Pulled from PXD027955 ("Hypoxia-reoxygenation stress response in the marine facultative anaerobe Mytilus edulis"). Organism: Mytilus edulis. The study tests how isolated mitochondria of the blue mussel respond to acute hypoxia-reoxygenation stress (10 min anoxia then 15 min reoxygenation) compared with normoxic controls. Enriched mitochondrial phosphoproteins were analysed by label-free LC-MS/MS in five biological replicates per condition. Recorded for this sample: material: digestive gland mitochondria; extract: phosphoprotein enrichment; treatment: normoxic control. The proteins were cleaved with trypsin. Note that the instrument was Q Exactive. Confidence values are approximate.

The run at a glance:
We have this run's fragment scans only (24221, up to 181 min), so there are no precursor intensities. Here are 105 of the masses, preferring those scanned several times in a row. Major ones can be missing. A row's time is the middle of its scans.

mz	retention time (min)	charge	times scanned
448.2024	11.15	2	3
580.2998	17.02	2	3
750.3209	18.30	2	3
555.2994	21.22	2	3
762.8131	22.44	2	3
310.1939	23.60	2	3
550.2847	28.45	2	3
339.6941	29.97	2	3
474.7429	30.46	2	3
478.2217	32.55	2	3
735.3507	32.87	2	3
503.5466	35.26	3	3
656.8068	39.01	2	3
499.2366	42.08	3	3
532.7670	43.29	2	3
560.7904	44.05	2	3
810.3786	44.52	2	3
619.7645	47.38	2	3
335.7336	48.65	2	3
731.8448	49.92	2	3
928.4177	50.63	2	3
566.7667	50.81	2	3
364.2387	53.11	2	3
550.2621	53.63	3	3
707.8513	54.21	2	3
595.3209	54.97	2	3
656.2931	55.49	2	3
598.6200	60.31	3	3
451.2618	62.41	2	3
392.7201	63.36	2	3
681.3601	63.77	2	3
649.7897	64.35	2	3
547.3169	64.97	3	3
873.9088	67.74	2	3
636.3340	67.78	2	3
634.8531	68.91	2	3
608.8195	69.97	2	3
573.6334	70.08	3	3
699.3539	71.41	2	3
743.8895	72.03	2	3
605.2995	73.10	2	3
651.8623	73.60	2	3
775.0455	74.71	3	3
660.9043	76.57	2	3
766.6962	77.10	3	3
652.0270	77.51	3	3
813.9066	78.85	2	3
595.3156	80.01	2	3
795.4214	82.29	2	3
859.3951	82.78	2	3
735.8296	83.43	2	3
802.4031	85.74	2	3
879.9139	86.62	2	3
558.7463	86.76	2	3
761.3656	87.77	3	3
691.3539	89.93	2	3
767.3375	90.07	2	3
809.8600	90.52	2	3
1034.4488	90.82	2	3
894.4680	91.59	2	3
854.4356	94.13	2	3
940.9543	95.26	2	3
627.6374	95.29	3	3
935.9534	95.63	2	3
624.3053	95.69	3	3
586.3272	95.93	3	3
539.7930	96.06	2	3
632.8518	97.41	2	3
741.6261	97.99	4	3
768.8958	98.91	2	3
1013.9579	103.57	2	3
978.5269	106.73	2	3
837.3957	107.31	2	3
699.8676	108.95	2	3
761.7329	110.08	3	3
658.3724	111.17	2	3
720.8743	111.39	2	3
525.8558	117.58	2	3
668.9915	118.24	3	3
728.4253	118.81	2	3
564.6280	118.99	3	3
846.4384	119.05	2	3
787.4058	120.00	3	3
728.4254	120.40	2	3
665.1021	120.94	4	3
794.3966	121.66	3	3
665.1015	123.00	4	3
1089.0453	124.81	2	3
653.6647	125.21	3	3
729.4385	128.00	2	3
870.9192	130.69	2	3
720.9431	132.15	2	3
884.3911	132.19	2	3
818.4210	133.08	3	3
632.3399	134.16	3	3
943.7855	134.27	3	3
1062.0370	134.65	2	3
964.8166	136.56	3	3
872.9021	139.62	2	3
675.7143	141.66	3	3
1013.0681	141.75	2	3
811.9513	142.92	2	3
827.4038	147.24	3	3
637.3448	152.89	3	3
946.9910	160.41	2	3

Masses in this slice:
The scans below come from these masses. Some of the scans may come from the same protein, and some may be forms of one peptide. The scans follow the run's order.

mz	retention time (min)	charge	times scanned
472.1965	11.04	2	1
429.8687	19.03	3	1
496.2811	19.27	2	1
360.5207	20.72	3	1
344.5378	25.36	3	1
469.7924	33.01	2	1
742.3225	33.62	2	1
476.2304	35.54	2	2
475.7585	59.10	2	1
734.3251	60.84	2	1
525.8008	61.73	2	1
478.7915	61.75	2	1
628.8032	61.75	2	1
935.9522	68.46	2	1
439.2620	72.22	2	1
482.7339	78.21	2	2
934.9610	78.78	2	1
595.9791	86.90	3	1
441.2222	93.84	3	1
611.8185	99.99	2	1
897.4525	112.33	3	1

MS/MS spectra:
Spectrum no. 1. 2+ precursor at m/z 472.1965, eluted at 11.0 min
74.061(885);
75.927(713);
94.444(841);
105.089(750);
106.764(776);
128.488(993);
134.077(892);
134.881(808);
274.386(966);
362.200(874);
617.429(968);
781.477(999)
Top candidate: M[+15.9949]TAM[+15.9949]DGASK
Confidence: 60%
Also possible: something unlisted (prob. 40%)
Protein: F-ATPase gamma subunit (MEDL_4040, A0A8S3PYB2), if the peptide is right
Fragment ions:
74.061,imm. T
362.200,y4

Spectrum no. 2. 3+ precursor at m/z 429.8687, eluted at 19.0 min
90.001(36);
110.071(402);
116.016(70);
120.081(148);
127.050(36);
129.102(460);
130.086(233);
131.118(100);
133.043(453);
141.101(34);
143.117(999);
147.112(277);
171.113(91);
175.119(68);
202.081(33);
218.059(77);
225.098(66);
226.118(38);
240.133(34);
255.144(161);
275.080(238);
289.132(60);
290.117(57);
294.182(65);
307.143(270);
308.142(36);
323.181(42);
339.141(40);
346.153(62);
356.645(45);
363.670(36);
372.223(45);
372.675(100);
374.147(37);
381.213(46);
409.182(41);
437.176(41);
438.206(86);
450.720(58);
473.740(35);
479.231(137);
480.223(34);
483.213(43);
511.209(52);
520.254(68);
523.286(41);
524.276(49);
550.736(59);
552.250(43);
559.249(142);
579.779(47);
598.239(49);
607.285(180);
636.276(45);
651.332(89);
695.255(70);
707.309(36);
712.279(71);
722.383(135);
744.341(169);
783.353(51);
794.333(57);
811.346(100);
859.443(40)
Top candidate: GLC[+57.0215]GGVHSNVC[+57.0215]K
Confidence: 99%
Protein: F-ATPase gamma subunit (MEDL_4040, A0A8S3PYB2)
Fragment ions:
110.071,imm. H
129.102,y1-H2O
130.086,y1-NH3
133.043,imm. C(cam)
143.117,a2
147.112,y1
171.113,b2
202.081,int(SN)
218.059,int(C[+57.0215]G)
225.098,int(HS)
275.080,int(C[+57.0215]GG)
289.132,y2-H2O
290.117,y2-NH3
307.143,y2
339.141,int(HSN)
363.670,y6-H2O 2+
372.675,y6 2+
374.147,int(NVC[+57.0215])
438.206,int(VHSN)
450.720,y8 2+
479.231,y9 2+
520.254,y4
550.736,y10-NH3 2+
559.249,y10 2+
607.285,y5
744.341,y6

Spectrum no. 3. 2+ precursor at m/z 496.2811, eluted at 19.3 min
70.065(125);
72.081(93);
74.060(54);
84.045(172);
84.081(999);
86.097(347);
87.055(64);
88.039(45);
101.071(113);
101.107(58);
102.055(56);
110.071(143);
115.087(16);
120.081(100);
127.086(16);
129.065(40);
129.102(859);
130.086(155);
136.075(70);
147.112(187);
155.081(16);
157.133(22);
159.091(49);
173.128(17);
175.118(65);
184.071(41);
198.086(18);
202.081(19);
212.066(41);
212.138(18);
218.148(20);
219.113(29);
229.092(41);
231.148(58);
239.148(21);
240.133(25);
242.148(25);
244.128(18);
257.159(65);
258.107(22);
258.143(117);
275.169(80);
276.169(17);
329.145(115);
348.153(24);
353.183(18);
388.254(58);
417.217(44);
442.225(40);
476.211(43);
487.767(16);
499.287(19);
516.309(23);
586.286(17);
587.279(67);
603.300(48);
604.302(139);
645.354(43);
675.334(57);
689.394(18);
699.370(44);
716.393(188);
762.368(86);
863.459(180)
Top candidate: KFAEQIQK
Confidence: 99%
Protein: carnitine O-palmitoyltransferase (MEDL_21585, A0A8S3RGG0)
Fragment ions:
84.045,imm. E-H2O
84.081,imm. K-NH3
86.097,imm. L/I
101.071,imm. Q
101.107,a1
102.055,imm. E
120.081,imm. F
129.102,y1-H2O
130.086,y1-NH3
147.112,y1
257.159,y2-H2O
258.143,y2-NH3
275.169,y2
276.169,b2
329.145,int(AEQ)
348.153,int(FAE)
388.254,y3
442.225,int(AEQI)
476.211,int(FAEQ)
487.767,parent-NH3 2+
499.287,y4-NH3
516.309,y4
587.279,b5-NH3
604.302,b5
645.354,y5
699.370,b6-H2O
716.393,y6
863.459,y7

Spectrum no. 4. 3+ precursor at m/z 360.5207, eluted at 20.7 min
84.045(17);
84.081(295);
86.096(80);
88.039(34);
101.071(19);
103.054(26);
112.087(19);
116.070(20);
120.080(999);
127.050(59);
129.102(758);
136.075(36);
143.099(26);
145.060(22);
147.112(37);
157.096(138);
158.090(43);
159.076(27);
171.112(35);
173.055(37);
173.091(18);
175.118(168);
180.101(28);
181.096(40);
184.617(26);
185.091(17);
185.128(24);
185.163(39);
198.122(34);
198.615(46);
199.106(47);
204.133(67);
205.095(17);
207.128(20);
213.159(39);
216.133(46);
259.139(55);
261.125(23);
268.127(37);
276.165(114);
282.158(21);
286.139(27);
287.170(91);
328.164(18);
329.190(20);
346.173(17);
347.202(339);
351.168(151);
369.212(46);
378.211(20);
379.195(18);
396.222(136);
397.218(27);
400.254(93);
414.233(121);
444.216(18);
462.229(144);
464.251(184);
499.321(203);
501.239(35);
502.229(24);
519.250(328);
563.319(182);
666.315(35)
Top candidate: KSPTFGDATR
Confidence: 99%
Protein: F-ATPase gamma subunit (MEDL_4040, A0A8S3PYB2)
Fragment ions:
84.081,imm. K-NH3
88.039,imm. D
112.087,imm. R-NH3
120.080,imm. F
145.060,int(GD-CO)
157.096,b3 2+
158.090,y1-NH3
173.055,int(GD)
173.091,int(AT)
175.118,y1
185.091,int(SP)
198.122,b2-H2O
198.615,b4-H2O 2+
199.106,b2-NH3
205.095,int(FG)
216.133,b2
259.139,y2-NH3
268.127,int(SPT-H2O)
276.165,y2
286.139,int(SPT)
328.164,int(PTF-H2O)
329.190,y3-H2O
346.173,int(PTF)
347.202,y3
396.222,b4-H2O
414.233,b4
444.216,y4-H2O
462.229,y4
501.239,y5-H2O
519.250,y5
666.315,y6

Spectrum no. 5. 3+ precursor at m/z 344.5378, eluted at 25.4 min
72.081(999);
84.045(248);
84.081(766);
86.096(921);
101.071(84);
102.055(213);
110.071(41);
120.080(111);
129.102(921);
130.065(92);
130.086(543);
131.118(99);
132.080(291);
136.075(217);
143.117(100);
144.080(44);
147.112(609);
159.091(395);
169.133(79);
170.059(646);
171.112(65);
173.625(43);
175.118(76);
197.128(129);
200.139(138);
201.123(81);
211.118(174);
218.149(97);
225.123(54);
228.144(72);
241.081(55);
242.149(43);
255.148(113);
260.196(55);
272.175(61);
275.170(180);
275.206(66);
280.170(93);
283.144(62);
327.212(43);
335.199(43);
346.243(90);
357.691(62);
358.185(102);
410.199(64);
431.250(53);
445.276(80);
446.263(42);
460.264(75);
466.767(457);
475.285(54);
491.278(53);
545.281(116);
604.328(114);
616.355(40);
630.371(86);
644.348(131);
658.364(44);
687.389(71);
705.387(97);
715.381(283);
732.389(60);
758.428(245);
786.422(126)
Top candidate: VARPYGLGAK
Confidence: 99%
Protein: F-ATPase gamma subunit (MEDL_4040, A0A8S3PYB2)
Fragment ions:
72.081,imm. V
84.081,imm. K-NH3
86.096,imm. L/I
129.102,y1-H2O
130.086,y1-NH3
136.075,imm. Y
143.117,a2
147.112,y1
171.112,b2
200.139,y2-H2O
201.123,y2-NH3
218.149,y2
242.149,int(LGA)
275.170,y3
327.212,b3
431.250,y8 2+
445.276,y5
466.767,y9 2+
616.355,a6
644.348,b6
705.387,y7
Likely interfering peptide: WLQEEAKK/3 at m/z 344.52, with y2 275.206, y3 346.243, y4 475.285, y5 604.328, y6 732.389

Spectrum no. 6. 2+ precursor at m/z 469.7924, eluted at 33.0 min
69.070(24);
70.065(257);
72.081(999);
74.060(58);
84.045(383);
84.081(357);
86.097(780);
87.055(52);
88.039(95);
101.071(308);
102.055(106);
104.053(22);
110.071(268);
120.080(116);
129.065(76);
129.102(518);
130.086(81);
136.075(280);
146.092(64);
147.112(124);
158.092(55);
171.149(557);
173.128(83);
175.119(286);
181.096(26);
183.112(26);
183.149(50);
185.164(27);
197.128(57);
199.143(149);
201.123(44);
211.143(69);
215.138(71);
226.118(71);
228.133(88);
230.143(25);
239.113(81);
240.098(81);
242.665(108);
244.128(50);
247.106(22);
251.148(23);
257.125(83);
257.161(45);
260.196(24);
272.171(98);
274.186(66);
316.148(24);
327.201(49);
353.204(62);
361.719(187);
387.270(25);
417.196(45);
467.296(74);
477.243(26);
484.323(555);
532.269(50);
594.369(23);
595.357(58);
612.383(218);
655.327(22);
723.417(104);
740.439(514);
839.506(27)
Top candidate: VVQQPLVR
Confidence: 99%
Protein: Uncharacterized protein (MEDL_56254, A0A8S3UNA4)
Fragment ions:
70.065,imm. P
72.081,imm. V
84.045,imm. Q-NH3
86.097,imm. L/I
101.071,imm. Q
158.092,y1-NH3
171.149,a2
175.119,y1
183.149,int(PL-CO)
199.143,b2
211.143,int(PL)
226.118,int(QP)
228.133,int(VQ)
242.665,y4 2+
257.125,int(QQ)
257.161,y2-NH3
274.186,y2
327.201,b3
387.270,y3
467.296,y4-NH3
484.323,y4
595.357,y5-NH3
612.383,y5
723.417,y6-NH3
740.439,y6
839.506,y7

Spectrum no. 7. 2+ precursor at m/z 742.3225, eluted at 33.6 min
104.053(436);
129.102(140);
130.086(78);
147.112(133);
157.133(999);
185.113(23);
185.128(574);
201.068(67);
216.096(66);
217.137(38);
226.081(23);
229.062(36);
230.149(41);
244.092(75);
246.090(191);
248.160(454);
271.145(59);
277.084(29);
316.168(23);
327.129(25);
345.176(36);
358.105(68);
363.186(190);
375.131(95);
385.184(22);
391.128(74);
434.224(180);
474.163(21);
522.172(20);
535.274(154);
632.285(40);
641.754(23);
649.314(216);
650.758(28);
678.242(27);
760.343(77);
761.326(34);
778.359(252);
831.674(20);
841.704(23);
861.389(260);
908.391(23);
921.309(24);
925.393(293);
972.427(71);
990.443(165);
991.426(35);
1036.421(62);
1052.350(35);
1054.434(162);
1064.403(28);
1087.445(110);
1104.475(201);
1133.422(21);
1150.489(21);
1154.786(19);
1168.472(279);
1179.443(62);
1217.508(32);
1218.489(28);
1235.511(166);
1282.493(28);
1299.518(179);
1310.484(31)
Top candidate: AIMNEM[+15.9949]ENTADTK
Confidence: 99%
Protein: F-ATPase gamma subunit (MEDL_4040, A0A8S3PYB2)
Fragment ions:
104.053,imm. M
129.102,y1-H2O
130.086,y1-NH3
147.112,y1
157.133,a2
185.128,b2
216.096,int(NT)
226.081,int(NE-H2O)
230.149,y2-H2O
244.092,int(NE)
246.090,int(MN)
248.160,y2
277.084,int(EM[+15.9949])
316.168,b3
345.176,y3-H2O
363.186,y3
375.131,int(MNE)
391.128,int(NEM[+15.9949])
434.224,y4
535.274,y5
632.285,y6-NH3
641.754,y11-NH3 2+
649.314,y6
760.343,y7-H2O
761.326,y7-NH3
778.359,y7
861.389,y8-CH4SO
925.393,y8
1036.421,y9-H2O
1054.434,y9
1104.475,y10-CH4SO
1168.472,y10
1235.511,y11-CH4SO
1282.493,y11-NH3
1299.518,y11

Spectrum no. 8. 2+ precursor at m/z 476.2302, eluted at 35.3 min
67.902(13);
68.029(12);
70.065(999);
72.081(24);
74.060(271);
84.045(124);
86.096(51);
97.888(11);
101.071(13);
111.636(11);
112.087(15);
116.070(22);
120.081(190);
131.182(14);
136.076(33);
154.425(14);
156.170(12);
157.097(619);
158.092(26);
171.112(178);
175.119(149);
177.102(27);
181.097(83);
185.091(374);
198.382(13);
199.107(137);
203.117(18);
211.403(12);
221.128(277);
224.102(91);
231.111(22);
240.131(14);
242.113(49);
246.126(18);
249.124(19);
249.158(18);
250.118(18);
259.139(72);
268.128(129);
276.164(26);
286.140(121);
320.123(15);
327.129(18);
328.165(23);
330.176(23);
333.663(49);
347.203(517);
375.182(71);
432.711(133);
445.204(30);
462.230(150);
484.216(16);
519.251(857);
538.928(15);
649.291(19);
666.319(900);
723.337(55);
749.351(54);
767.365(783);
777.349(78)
Relative to scan 4, this peptide measures about 128.09 Da lighter. Recurring here: scan 4's y1, y2, y3, y4, y5 and y6. Shifted by that mass: that scan's b4 to 286.140 (b3 here).
Top candidate: SPTFGDATR
Confidence: 99%
Protein: F-ATPase gamma subunit (MEDL_4040, A0A8S3PYB2)
Fragment ions:
70.065,imm. P
74.060,imm. T
112.087,imm. R-NH3
120.081,imm. F
157.097,a2
158.092,y1-NH3
171.112,int(PT-CO)
175.119,y1
181.097,int(PT-H2O)
185.091,b2
199.107,int(PT)
221.128,int(TF-CO)
231.111,int(TF-H2O)
249.124,int(TF)
259.139,y2-NH3
268.128,b3-H2O
276.164,y2
286.140,b3
320.123,int(FGD)
330.176,y3-NH3
333.663,y6 2+
347.203,y3
375.182,y7-H2O 2+
432.711,y8 2+
445.204,y4-NH3
462.230,y4
519.251,y5
649.291,y6-NH3
666.319,y6
749.351,y7-H2O
767.365,y7

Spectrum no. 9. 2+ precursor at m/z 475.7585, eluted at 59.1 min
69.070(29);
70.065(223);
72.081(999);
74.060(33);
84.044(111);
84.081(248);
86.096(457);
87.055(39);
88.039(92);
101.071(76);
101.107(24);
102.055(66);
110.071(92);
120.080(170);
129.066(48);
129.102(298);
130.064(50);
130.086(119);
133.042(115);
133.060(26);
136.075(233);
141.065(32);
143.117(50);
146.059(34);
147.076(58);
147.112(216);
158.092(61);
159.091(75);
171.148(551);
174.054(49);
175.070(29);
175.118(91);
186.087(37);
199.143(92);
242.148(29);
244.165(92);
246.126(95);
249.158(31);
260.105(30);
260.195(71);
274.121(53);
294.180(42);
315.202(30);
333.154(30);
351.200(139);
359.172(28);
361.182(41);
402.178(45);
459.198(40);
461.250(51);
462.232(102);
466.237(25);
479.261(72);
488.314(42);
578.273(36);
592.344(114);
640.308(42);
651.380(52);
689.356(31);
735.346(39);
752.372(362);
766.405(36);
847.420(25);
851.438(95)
Top candidate: VVC[+57.0215]LQGFK
Confidence: 99%
Protein: NAD(P)H oxidase (H2O2-forming) (MEDL_7909, A0A8S3QDP3)
Fragment ions:
72.081,imm. V
84.044,imm. Q-NH3
84.081,imm. K-NH3
86.096,imm. L/I
101.071,imm. Q
101.107,imm. K
120.080,imm. F
129.102,y1-H2O
130.086,y1-NH3
133.042,imm. C(cam)
147.112,y1
158.092,int(QG-CO)
171.148,a2
186.087,int(QG)
199.143,b2
242.148,int(LQ)
246.126,int(C[+57.0215]L-CO)
260.105,int(VC[+57.0215])
274.121,int(C[+57.0215]L)
294.180,y2
333.154,int(QGF)
351.200,y3
359.172,b3
402.178,int(C[+57.0215]LQ)
459.198,int(C[+57.0215]LQG)
461.250,y4-H2O
462.232,y4-NH3
479.261,y4
592.344,y5
640.308,b6-NH3
735.346,y6-NH3
752.372,y6
851.438,y7

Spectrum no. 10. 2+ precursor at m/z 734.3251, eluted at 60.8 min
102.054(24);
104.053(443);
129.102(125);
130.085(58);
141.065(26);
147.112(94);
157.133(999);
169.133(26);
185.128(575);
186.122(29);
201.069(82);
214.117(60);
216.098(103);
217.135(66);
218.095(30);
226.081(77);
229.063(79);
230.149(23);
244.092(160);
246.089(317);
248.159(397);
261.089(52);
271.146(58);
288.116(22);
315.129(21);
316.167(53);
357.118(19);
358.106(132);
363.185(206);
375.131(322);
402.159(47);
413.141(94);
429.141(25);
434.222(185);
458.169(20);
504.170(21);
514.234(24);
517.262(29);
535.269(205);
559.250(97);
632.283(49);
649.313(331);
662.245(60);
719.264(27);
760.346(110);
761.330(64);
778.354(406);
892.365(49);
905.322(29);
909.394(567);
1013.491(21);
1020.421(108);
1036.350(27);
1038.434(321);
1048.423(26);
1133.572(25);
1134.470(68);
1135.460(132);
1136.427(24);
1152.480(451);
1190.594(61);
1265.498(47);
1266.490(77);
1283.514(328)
Relative to scan 7, this peptide measures about 15.99 Da lighter. The peaks in common include scan 7's b3, y1, y2, y3, y4, y5, y6 and y7. Shifted by that mass: scan 7's y8 to 909.394, y9 to 1038.434, y10 to 1152.480, y11 to 1283.514.
Top candidate: AIMNEMENTADTK
Confidence: 99%
Protein: F-ATPase gamma subunit (MEDL_4040, A0A8S3PYB2)
Fragment ions:
102.054,imm. E
104.053,imm. M
129.102,y1-H2O
130.085,y1-NH3
147.112,y1
157.133,a2
185.128,b2
216.098,int(NT)
218.095,int(MN-CO)
226.081,int(NE-H2O)
230.149,y2-H2O
244.092,int(NE)
246.089,int(MN)
248.159,y2
261.089,int(EM)
288.116,int(TAD)
316.167,b3
357.118,int(MNE-H2O)
363.185,y3
375.131,int(MNE)
402.159,int(NTAD)
434.222,y4
504.170,int(NEME)
517.262,y5-H2O
535.269,y5
559.250,b5
632.283,y6-NH3
649.313,y6
760.346,y7-H2O
761.330,y7-NH3
778.354,y7
892.365,y8-NH3
909.394,y8
1020.421,y9-H2O
1038.434,y9
1134.470,y10-H2O
1135.460,y10-NH3
1152.480,y10
1265.498,y11-H2O
1266.490,y11-NH3
1283.514,y11

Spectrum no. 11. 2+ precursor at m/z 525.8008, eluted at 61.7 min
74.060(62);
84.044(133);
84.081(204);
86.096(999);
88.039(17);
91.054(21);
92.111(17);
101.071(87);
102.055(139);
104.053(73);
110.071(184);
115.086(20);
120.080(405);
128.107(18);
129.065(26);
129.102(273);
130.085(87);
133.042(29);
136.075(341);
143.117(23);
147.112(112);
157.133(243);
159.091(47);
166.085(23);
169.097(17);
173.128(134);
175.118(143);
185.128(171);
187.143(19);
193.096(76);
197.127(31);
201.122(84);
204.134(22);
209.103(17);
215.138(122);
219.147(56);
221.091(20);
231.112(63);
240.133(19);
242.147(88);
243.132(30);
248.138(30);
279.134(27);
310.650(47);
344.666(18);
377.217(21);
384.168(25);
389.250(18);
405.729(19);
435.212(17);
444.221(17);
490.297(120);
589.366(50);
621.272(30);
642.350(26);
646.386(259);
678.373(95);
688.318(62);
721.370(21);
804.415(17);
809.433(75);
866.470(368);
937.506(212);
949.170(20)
Top candidate: IAGYGVTITR
Confidence: 99%
Protein: NAD(P)H oxidase (H2O2-forming) (MEDL_7909, A0A8S3QDP3)
Fragment ions:
74.060,imm. T
86.096,imm. L/I
101.071,int(AG-CO)
129.065,int(AG)
136.075,imm. Y
157.133,a2
173.128,int(VT-CO)
175.118,y1
185.128,b2
187.143,int(TI-CO)
193.096,int(GY-CO)
197.127,int(TI-H2O)
201.122,int(VT)
215.138,int(TI)
221.091,int(GY)
242.147,b3
389.250,y3
444.221,b5-H2O
490.297,y4
589.366,y5
646.386,y6
866.470,y8
937.506,y9

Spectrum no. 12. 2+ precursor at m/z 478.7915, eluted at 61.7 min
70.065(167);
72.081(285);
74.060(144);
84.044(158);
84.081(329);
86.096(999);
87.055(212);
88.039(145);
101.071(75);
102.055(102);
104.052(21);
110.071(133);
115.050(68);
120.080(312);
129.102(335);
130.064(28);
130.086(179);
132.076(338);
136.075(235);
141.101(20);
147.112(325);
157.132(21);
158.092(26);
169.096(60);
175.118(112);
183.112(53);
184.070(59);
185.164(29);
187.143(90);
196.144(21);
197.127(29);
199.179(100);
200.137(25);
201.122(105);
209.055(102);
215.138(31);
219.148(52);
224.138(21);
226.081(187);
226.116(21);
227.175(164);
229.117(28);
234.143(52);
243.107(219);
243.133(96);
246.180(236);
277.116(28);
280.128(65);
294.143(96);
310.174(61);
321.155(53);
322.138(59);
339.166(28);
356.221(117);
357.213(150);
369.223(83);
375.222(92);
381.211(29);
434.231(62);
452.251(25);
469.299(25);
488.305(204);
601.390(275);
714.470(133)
Top candidate: NQILIEVK
Confidence: 99%
Protein: NAD(P)H oxidase (H2O2-forming) (MEDL_7909, A0A8S3QDP3)
Fragment ions:
72.081,imm. V
84.044,imm. E-H2O
84.081,imm. K-NH3
86.096,imm. L/I
87.055,a1
101.071,imm. Q
102.055,imm. E
129.102,y1-H2O
130.086,y1-NH3
147.112,y1
199.179,int(IL-CO)
201.122,int(EV-CO)
215.138,int(IE-CO)
226.081,b2-NH3
227.175,int(IL)
229.117,int(EV)
243.107,b2
243.133,int(IE)
246.180,y2
339.166,b3-NH3
357.213,y3-H2O
375.222,y3
452.251,b4-NH3
469.299,int(ILIE)
488.305,y4
601.390,y5
714.470,y6

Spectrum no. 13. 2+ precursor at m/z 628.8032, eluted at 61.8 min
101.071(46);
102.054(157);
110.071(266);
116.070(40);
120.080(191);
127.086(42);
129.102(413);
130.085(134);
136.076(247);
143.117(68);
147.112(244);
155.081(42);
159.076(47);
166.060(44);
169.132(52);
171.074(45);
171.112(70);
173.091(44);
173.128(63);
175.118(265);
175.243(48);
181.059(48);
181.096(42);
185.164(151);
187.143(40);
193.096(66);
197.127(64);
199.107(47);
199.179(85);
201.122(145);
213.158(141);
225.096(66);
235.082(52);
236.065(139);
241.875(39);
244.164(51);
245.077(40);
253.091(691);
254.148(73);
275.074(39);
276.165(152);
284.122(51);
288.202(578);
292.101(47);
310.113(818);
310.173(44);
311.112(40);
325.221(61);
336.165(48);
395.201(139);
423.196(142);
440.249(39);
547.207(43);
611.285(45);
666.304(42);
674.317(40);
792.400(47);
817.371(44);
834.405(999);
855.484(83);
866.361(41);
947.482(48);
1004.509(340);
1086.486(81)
Top candidate: DHGLPGYNDIR
Confidence: 99%
Protein: NAD(P)H oxidase (H2O2-forming) (MEDL_7909, A0A8S3QDP3)
Fragment ions:
110.071,imm. H
127.086,int(PG-CO)
136.076,imm. Y
143.117,int(GL-CO)
155.081,int(PG)
171.112,int(GL)
175.118,y1
225.096,a2
235.082,b2-H2O
253.091,b2
288.202,y2
292.101,b3-H2O
310.113,b3
395.201,a4
423.196,b4
547.207,int(PGYND)
817.371,y7-NH3
834.405,y7
947.482,y8
1004.509,y9

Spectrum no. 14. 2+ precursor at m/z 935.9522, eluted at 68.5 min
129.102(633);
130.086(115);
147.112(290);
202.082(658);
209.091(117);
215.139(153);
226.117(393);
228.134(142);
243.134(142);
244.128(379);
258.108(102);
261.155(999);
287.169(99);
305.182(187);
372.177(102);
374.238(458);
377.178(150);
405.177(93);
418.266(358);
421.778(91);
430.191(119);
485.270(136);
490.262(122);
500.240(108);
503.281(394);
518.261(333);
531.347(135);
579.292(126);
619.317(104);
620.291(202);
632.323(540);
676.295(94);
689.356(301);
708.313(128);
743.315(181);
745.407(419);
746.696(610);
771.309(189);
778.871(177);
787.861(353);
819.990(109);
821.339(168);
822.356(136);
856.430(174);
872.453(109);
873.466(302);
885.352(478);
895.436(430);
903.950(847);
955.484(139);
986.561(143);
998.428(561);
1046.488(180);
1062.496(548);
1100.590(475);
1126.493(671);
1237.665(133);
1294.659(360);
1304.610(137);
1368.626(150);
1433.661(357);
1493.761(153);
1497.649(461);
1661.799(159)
Top candidate: SNLDM[+15.9949]GHNLQLEELNK
Confidence: 99%
Protein: NAD(P)H oxidase (H2O2-forming) (MEDL_7909, A0A8S3QDP3)
Fragment ions:
129.102,y1-H2O
130.086,y1-NH3
147.112,y1
202.082,b2
215.139,int(LE-CO)
228.134,int(NL)
243.134,int(LE)
244.128,y2-NH3
261.155,y2
287.169,a3
372.177,int(LEE)
374.238,y3
430.191,b4
485.270,y4-H2O
503.281,y4
620.291,b11 2+
632.323,y5
676.295,b12-NH3 2+
743.315,a7
745.407,y6
771.309,b7
778.871,y13 2+
856.430,y7-NH3
873.466,y7
885.352,b8
903.950,parent-CH4SO 2+
998.428,b9
1062.496,b10-CH4SO
1100.590,y9
1126.493,b10
1294.659,y11
1368.626,b12
1433.661,b13-CH4SO
1497.649,b13

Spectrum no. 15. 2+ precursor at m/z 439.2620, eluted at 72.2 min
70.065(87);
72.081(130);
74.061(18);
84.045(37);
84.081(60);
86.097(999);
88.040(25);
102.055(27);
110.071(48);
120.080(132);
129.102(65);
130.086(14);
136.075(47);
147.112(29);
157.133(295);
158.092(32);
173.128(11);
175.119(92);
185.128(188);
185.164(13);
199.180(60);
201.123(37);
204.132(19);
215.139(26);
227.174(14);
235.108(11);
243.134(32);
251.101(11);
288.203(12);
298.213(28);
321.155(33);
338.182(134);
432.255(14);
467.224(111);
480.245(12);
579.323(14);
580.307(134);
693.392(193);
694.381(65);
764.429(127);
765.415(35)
Top candidate: LALIEYR
Confidence: 99%
Protein: VWFA domain-containing protein (MEDL_19840, A0A8S3RFD6)
Fragment ions:
84.045,imm. E-H2O
86.097,imm. L/I
102.055,imm. E
136.075,imm. Y
157.133,a2
158.092,y1-NH3
175.119,y1
185.128,b2
199.180,int(LI-CO)
215.139,int(IE-CO)
227.174,int(LI)
243.134,int(IE)
298.213,b3
321.155,y2-NH3
338.182,y2
467.224,y3
580.307,y4
693.392,y5
764.429,y6

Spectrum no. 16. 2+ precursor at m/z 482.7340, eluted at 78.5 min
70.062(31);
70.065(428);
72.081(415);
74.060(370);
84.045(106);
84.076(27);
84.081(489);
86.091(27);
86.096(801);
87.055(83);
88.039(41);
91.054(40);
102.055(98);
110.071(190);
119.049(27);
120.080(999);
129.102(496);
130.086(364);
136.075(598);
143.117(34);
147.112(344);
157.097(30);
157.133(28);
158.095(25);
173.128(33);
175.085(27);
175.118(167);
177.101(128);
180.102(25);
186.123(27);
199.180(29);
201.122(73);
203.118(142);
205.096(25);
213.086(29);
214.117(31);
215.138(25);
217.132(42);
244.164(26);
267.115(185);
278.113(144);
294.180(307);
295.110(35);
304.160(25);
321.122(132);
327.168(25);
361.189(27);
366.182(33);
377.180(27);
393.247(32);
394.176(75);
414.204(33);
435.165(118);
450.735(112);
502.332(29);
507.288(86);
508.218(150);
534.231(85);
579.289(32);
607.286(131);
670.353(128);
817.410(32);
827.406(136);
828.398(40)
Top candidate: M[+15.9949]FYNVFK
Confidence: 99%
Protein: F-ATPase gamma subunit (MEDL_4040, A0A8S3PYB2)
Fragment ions:
72.081,imm. V
84.081,imm. K-NH3
87.055,imm. N
120.080,imm. F
129.102,y1-H2O
130.086,y1-NH3
136.075,imm. Y
147.112,y1
267.115,a2
294.180,y2
295.110,b2
327.168,y5-NH3 2+
377.180,int(YNV)
393.247,y3
394.176,b3-CH4SO
450.735,parent-CH4SO 2+
507.288,y4
508.218,b4-CH4SO
607.286,b5-CH4SO
670.353,y5

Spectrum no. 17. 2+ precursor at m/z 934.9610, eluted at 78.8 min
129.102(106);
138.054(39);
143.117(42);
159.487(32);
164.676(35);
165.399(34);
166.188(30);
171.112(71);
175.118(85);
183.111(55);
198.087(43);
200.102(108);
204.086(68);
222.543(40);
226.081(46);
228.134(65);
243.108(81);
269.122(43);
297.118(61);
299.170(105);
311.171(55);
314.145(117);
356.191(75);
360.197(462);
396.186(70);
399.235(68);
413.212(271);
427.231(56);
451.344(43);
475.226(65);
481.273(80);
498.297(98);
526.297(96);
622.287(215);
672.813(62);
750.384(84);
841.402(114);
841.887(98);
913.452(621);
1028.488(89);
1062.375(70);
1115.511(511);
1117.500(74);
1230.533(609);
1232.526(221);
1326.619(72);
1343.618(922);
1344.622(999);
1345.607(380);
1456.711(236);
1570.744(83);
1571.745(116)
Top candidate: VAQNILDSDYKFDNAR
Confidence: 99%
Protein: F-ATPase gamma subunit (MEDL_4040, A0A8S3PYB2)
Fragment ions:
143.117,a2
171.112,b2
175.118,y1
200.102,int(AQ)
228.134,int(NI)
243.108,int(QN)
299.170,b3
314.145,int(AQN)
356.191,int(QNI)
360.197,y3
396.186,b4-NH3
413.212,b4
427.231,int(AQNI)
475.226,y4
526.297,b5
622.287,y5
750.384,y6
841.402,y14-NH3 2+
913.452,y7
1028.488,y8
1115.511,y9
1230.533,y10
1343.618,y11
1344.622,y11 iso1
1456.711,y12
1570.744,y13
1571.745,y13 iso1

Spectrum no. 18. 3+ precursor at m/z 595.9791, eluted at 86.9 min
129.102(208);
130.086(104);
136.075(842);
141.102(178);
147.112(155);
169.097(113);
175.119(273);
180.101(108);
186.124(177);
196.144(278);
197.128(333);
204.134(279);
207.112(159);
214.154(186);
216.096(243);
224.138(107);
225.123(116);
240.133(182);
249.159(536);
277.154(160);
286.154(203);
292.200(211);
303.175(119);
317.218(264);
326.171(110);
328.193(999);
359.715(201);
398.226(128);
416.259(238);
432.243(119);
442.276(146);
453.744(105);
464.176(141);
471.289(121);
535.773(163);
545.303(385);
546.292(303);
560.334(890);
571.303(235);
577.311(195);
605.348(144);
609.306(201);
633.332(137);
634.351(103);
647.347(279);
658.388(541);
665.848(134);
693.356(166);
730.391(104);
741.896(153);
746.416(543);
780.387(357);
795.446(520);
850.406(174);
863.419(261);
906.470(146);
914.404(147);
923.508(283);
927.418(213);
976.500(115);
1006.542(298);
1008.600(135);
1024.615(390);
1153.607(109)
Top candidate: LYAK[+57.0215]NVLM[+15.9949]SFNDIGK
Confidence: 70%
Also possible: something unlisted (prob. 30%)
Protein: F-ATPase gamma subunit (MEDL_4040, A0A8S3PYB2), if the peptide is right
Fragment ions:
129.102,y1-H2O
130.086,y1-NH3
136.075,imm. Y
147.112,y1
186.124,y2-H2O
204.134,y2
249.159,a2
277.154,b2
317.218,y3
432.243,y4
464.176,int(SFND)
546.292,y5
647.347,b5
693.356,y6
746.416,b6
780.387,y7
863.419,y8-CH4SO
927.418,y8
1006.542,b8

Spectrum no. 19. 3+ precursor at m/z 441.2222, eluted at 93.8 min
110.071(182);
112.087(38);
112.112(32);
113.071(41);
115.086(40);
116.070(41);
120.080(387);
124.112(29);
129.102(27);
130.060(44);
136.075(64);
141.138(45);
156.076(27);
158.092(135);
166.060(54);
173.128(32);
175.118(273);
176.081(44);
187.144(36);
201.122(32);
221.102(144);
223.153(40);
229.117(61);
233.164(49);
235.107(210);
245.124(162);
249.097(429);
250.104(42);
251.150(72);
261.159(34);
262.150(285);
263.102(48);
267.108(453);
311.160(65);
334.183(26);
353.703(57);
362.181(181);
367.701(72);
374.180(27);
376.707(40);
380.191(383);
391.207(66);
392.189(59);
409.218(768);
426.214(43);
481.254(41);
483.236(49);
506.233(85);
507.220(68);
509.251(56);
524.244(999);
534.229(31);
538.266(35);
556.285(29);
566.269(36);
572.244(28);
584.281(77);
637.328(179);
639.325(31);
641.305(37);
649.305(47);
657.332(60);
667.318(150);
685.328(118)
Top candidate: EHLFGTLDFSR
Confidence: 99%
Protein: NAD(P)H oxidase (H2O2-forming) (MEDL_7909, A0A8S3QDP3)
Fragment ions:
110.071,imm. H
112.087,imm. R-NH3
120.080,imm. F
158.092,y1-NH3
175.118,y1
201.122,int(LD-CO)
223.153,int(HL-CO)
229.117,int(LD)
233.164,int(LF-CO)
235.107,int(FS)
245.124,y2-NH3
249.097,b2-H2O
251.150,int(HL)
261.159,int(LF)
262.150,y2
263.102,int(DF)
267.108,b2
362.181,b3-H2O
380.191,b3
391.207,y3-H2O
392.189,y3-NH3
409.218,y3
506.233,y4-H2O
507.220,y4-NH3
509.251,b4-H2O
524.244,y4
556.285,a5
566.269,b5-H2O
584.281,b5
637.328,y5
657.332,a6
667.318,b6-H2O
685.328,b6

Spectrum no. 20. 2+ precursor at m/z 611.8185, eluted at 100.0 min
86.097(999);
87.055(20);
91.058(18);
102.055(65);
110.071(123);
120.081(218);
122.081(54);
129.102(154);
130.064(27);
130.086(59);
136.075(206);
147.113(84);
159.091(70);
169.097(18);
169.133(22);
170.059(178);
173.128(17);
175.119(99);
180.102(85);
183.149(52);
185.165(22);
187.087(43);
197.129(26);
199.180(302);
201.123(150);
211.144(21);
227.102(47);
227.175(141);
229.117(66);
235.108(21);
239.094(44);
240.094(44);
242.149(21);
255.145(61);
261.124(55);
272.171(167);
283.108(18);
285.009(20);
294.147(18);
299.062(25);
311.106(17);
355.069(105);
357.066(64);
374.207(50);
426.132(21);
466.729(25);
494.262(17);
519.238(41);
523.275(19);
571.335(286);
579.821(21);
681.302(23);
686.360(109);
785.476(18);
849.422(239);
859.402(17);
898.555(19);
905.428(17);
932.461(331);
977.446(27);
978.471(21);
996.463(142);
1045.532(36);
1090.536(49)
Top candidate: IIM[+15.9949]YDWLPR
Confidence: 99%
Protein: NAD(P)H oxidase (H2O2-forming) (MEDL_7909, A0A8S3QDP3)
Fragment ions:
86.097,imm. L/I
136.075,imm. Y
159.091,imm. W
175.119,y1
183.149,int(LP-CO)
199.180,a2
211.144,int(LP)
227.175,b2
255.145,y2-NH3
261.124,int(IM[+15.9949])
272.171,y2
283.108,int(M[+15.9949]Y-CO)
311.106,int(M[+15.9949]Y)
374.207,b3
426.132,int(M[+15.9949]YD)
571.335,y4
579.821,parent-CH4SO 2+
686.360,y5
849.422,y6
932.461,y7-CH4SO
996.463,y7

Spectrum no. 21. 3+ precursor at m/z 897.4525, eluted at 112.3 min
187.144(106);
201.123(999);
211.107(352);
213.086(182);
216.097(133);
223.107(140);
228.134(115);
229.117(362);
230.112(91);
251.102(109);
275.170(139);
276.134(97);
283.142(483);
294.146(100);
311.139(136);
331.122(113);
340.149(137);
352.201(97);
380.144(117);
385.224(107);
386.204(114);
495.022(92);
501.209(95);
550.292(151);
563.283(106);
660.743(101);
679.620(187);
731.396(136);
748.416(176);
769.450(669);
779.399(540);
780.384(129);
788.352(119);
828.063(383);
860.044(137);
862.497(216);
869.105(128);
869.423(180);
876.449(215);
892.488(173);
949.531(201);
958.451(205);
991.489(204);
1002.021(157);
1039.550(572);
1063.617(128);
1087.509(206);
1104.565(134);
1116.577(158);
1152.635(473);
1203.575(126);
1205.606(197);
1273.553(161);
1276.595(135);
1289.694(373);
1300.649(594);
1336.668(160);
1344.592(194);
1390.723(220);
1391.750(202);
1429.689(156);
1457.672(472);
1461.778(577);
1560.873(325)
Top candidate: EVETNDTNNLVATHIFITQFQQK
Confidence: 99%
Protein: NAD(P)H oxidase (H2O2-forming) (MEDL_7909, A0A8S3QDP3)
Fragment ions:
201.123,a2
211.107,b2-H2O
216.097,int(TN)
228.134,int(NL)
229.117,b2
230.112,int(TQ)
275.170,y2
276.134,int(QF)
331.122,int(TND)
340.149,b3-H2O
386.204,y3-NH3
550.292,y4
731.396,y12 2+
779.399,y6
892.488,y7
1002.021,y17 2+
1039.550,y8
1116.577,y19 2+
1152.635,y9
1289.694,y10
1390.723,y11
1461.778,y12
1560.873,y13

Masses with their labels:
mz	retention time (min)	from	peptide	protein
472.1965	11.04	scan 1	M[+15.9949]TAM[+15.9949]DGASK (uncertain)	F-ATPase gamma subunit (A0A8S3PYB2), if the peptide is right
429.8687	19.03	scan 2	GLC[+57.0215]GGVHSNVC[+57.0215]K	F-ATPase gamma subunit (A0A8S3PYB2)
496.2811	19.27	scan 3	KFAEQIQK	carnitine O-palmitoyltransferase (A0A8S3RGG0)
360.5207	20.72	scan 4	KSPTFGDATR	F-ATPase gamma subunit (A0A8S3PYB2)
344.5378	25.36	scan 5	VARPYGLGAK	F-ATPase gamma subunit (A0A8S3PYB2)
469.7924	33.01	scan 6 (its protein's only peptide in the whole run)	VVQQPLVR	Uncharacterized protein (A0A8S3UNA4) (rests on one peptide)
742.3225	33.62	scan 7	AIMNEM[+15.9949]ENTADTK	F-ATPase gamma subunit (A0A8S3PYB2)
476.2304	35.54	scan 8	SPTFGDATR	F-ATPase gamma subunit (A0A8S3PYB2)
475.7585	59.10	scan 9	VVC[+57.0215]LQGFK	NAD(P)H oxidase (H2O2-forming) (A0A8S3QDP3)
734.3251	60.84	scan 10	AIMNEMENTADTK	F-ATPase gamma subunit (A0A8S3PYB2)
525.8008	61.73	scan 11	IAGYGVTITR	NAD(P)H oxidase (H2O2-forming) (A0A8S3QDP3)
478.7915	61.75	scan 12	NQILIEVK	NAD(P)H oxidase (H2O2-forming) (A0A8S3QDP3)
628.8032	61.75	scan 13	DHGLPGYNDIR	NAD(P)H oxidase (H2O2-forming) (A0A8S3QDP3)
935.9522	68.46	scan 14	SNLDM[+15.9949]GHNLQLEELNK	NAD(P)H oxidase (H2O2-forming) (A0A8S3QDP3)
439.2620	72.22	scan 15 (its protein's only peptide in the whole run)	LALIEYR	VWFA domain-containing protein (A0A8S3RFD6) (rests on one peptide)
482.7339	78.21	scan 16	M[+15.9949]FYNVFK	F-ATPase gamma subunit (A0A8S3PYB2)
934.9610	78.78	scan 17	VAQNILDSDYKFDNAR	F-ATPase gamma subunit (A0A8S3PYB2)
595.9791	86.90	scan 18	LYAK[+57.0215]NVLM[+15.9949]SFNDIGK (uncertain)	F-ATPase gamma subunit (A0A8S3PYB2), if the peptide is right
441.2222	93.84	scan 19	EHLFGTLDFSR	NAD(P)H oxidase (H2O2-forming) (A0A8S3QDP3)
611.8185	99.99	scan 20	IIM[+15.9949]YDWLPR	NAD(P)H oxidase (H2O2-forming) (A0A8S3QDP3)
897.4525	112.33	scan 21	EVETNDTNNLVATHIFITQFQQK	NAD(P)H oxidase (H2O2-forming) (A0A8S3QDP3)

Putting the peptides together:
- Scans 2, 4, 5, 7, 8, 10, 16 and 17: 7 peptides of F-ATPase gamma subunit (MEDL_4040, A0A8S3PYB2). These scans cover residues 58-67, 78-89, 93-105 and 135-167 of its 273 residues. Scans 1 and 18 may belong here too.
- Scans 9, 11, 12, 13, 14, 19, 20 and 21: 8 peptides of NAD(P)H oxidase (H2O2-forming) (MEDL_7909, A0A8S3QDP3). These scans cover residues 291-299, 435-445, 458-468, 823-830, 834-849, 1099-1108, 1290-1297 and 1457-1479 of its 1571 residues.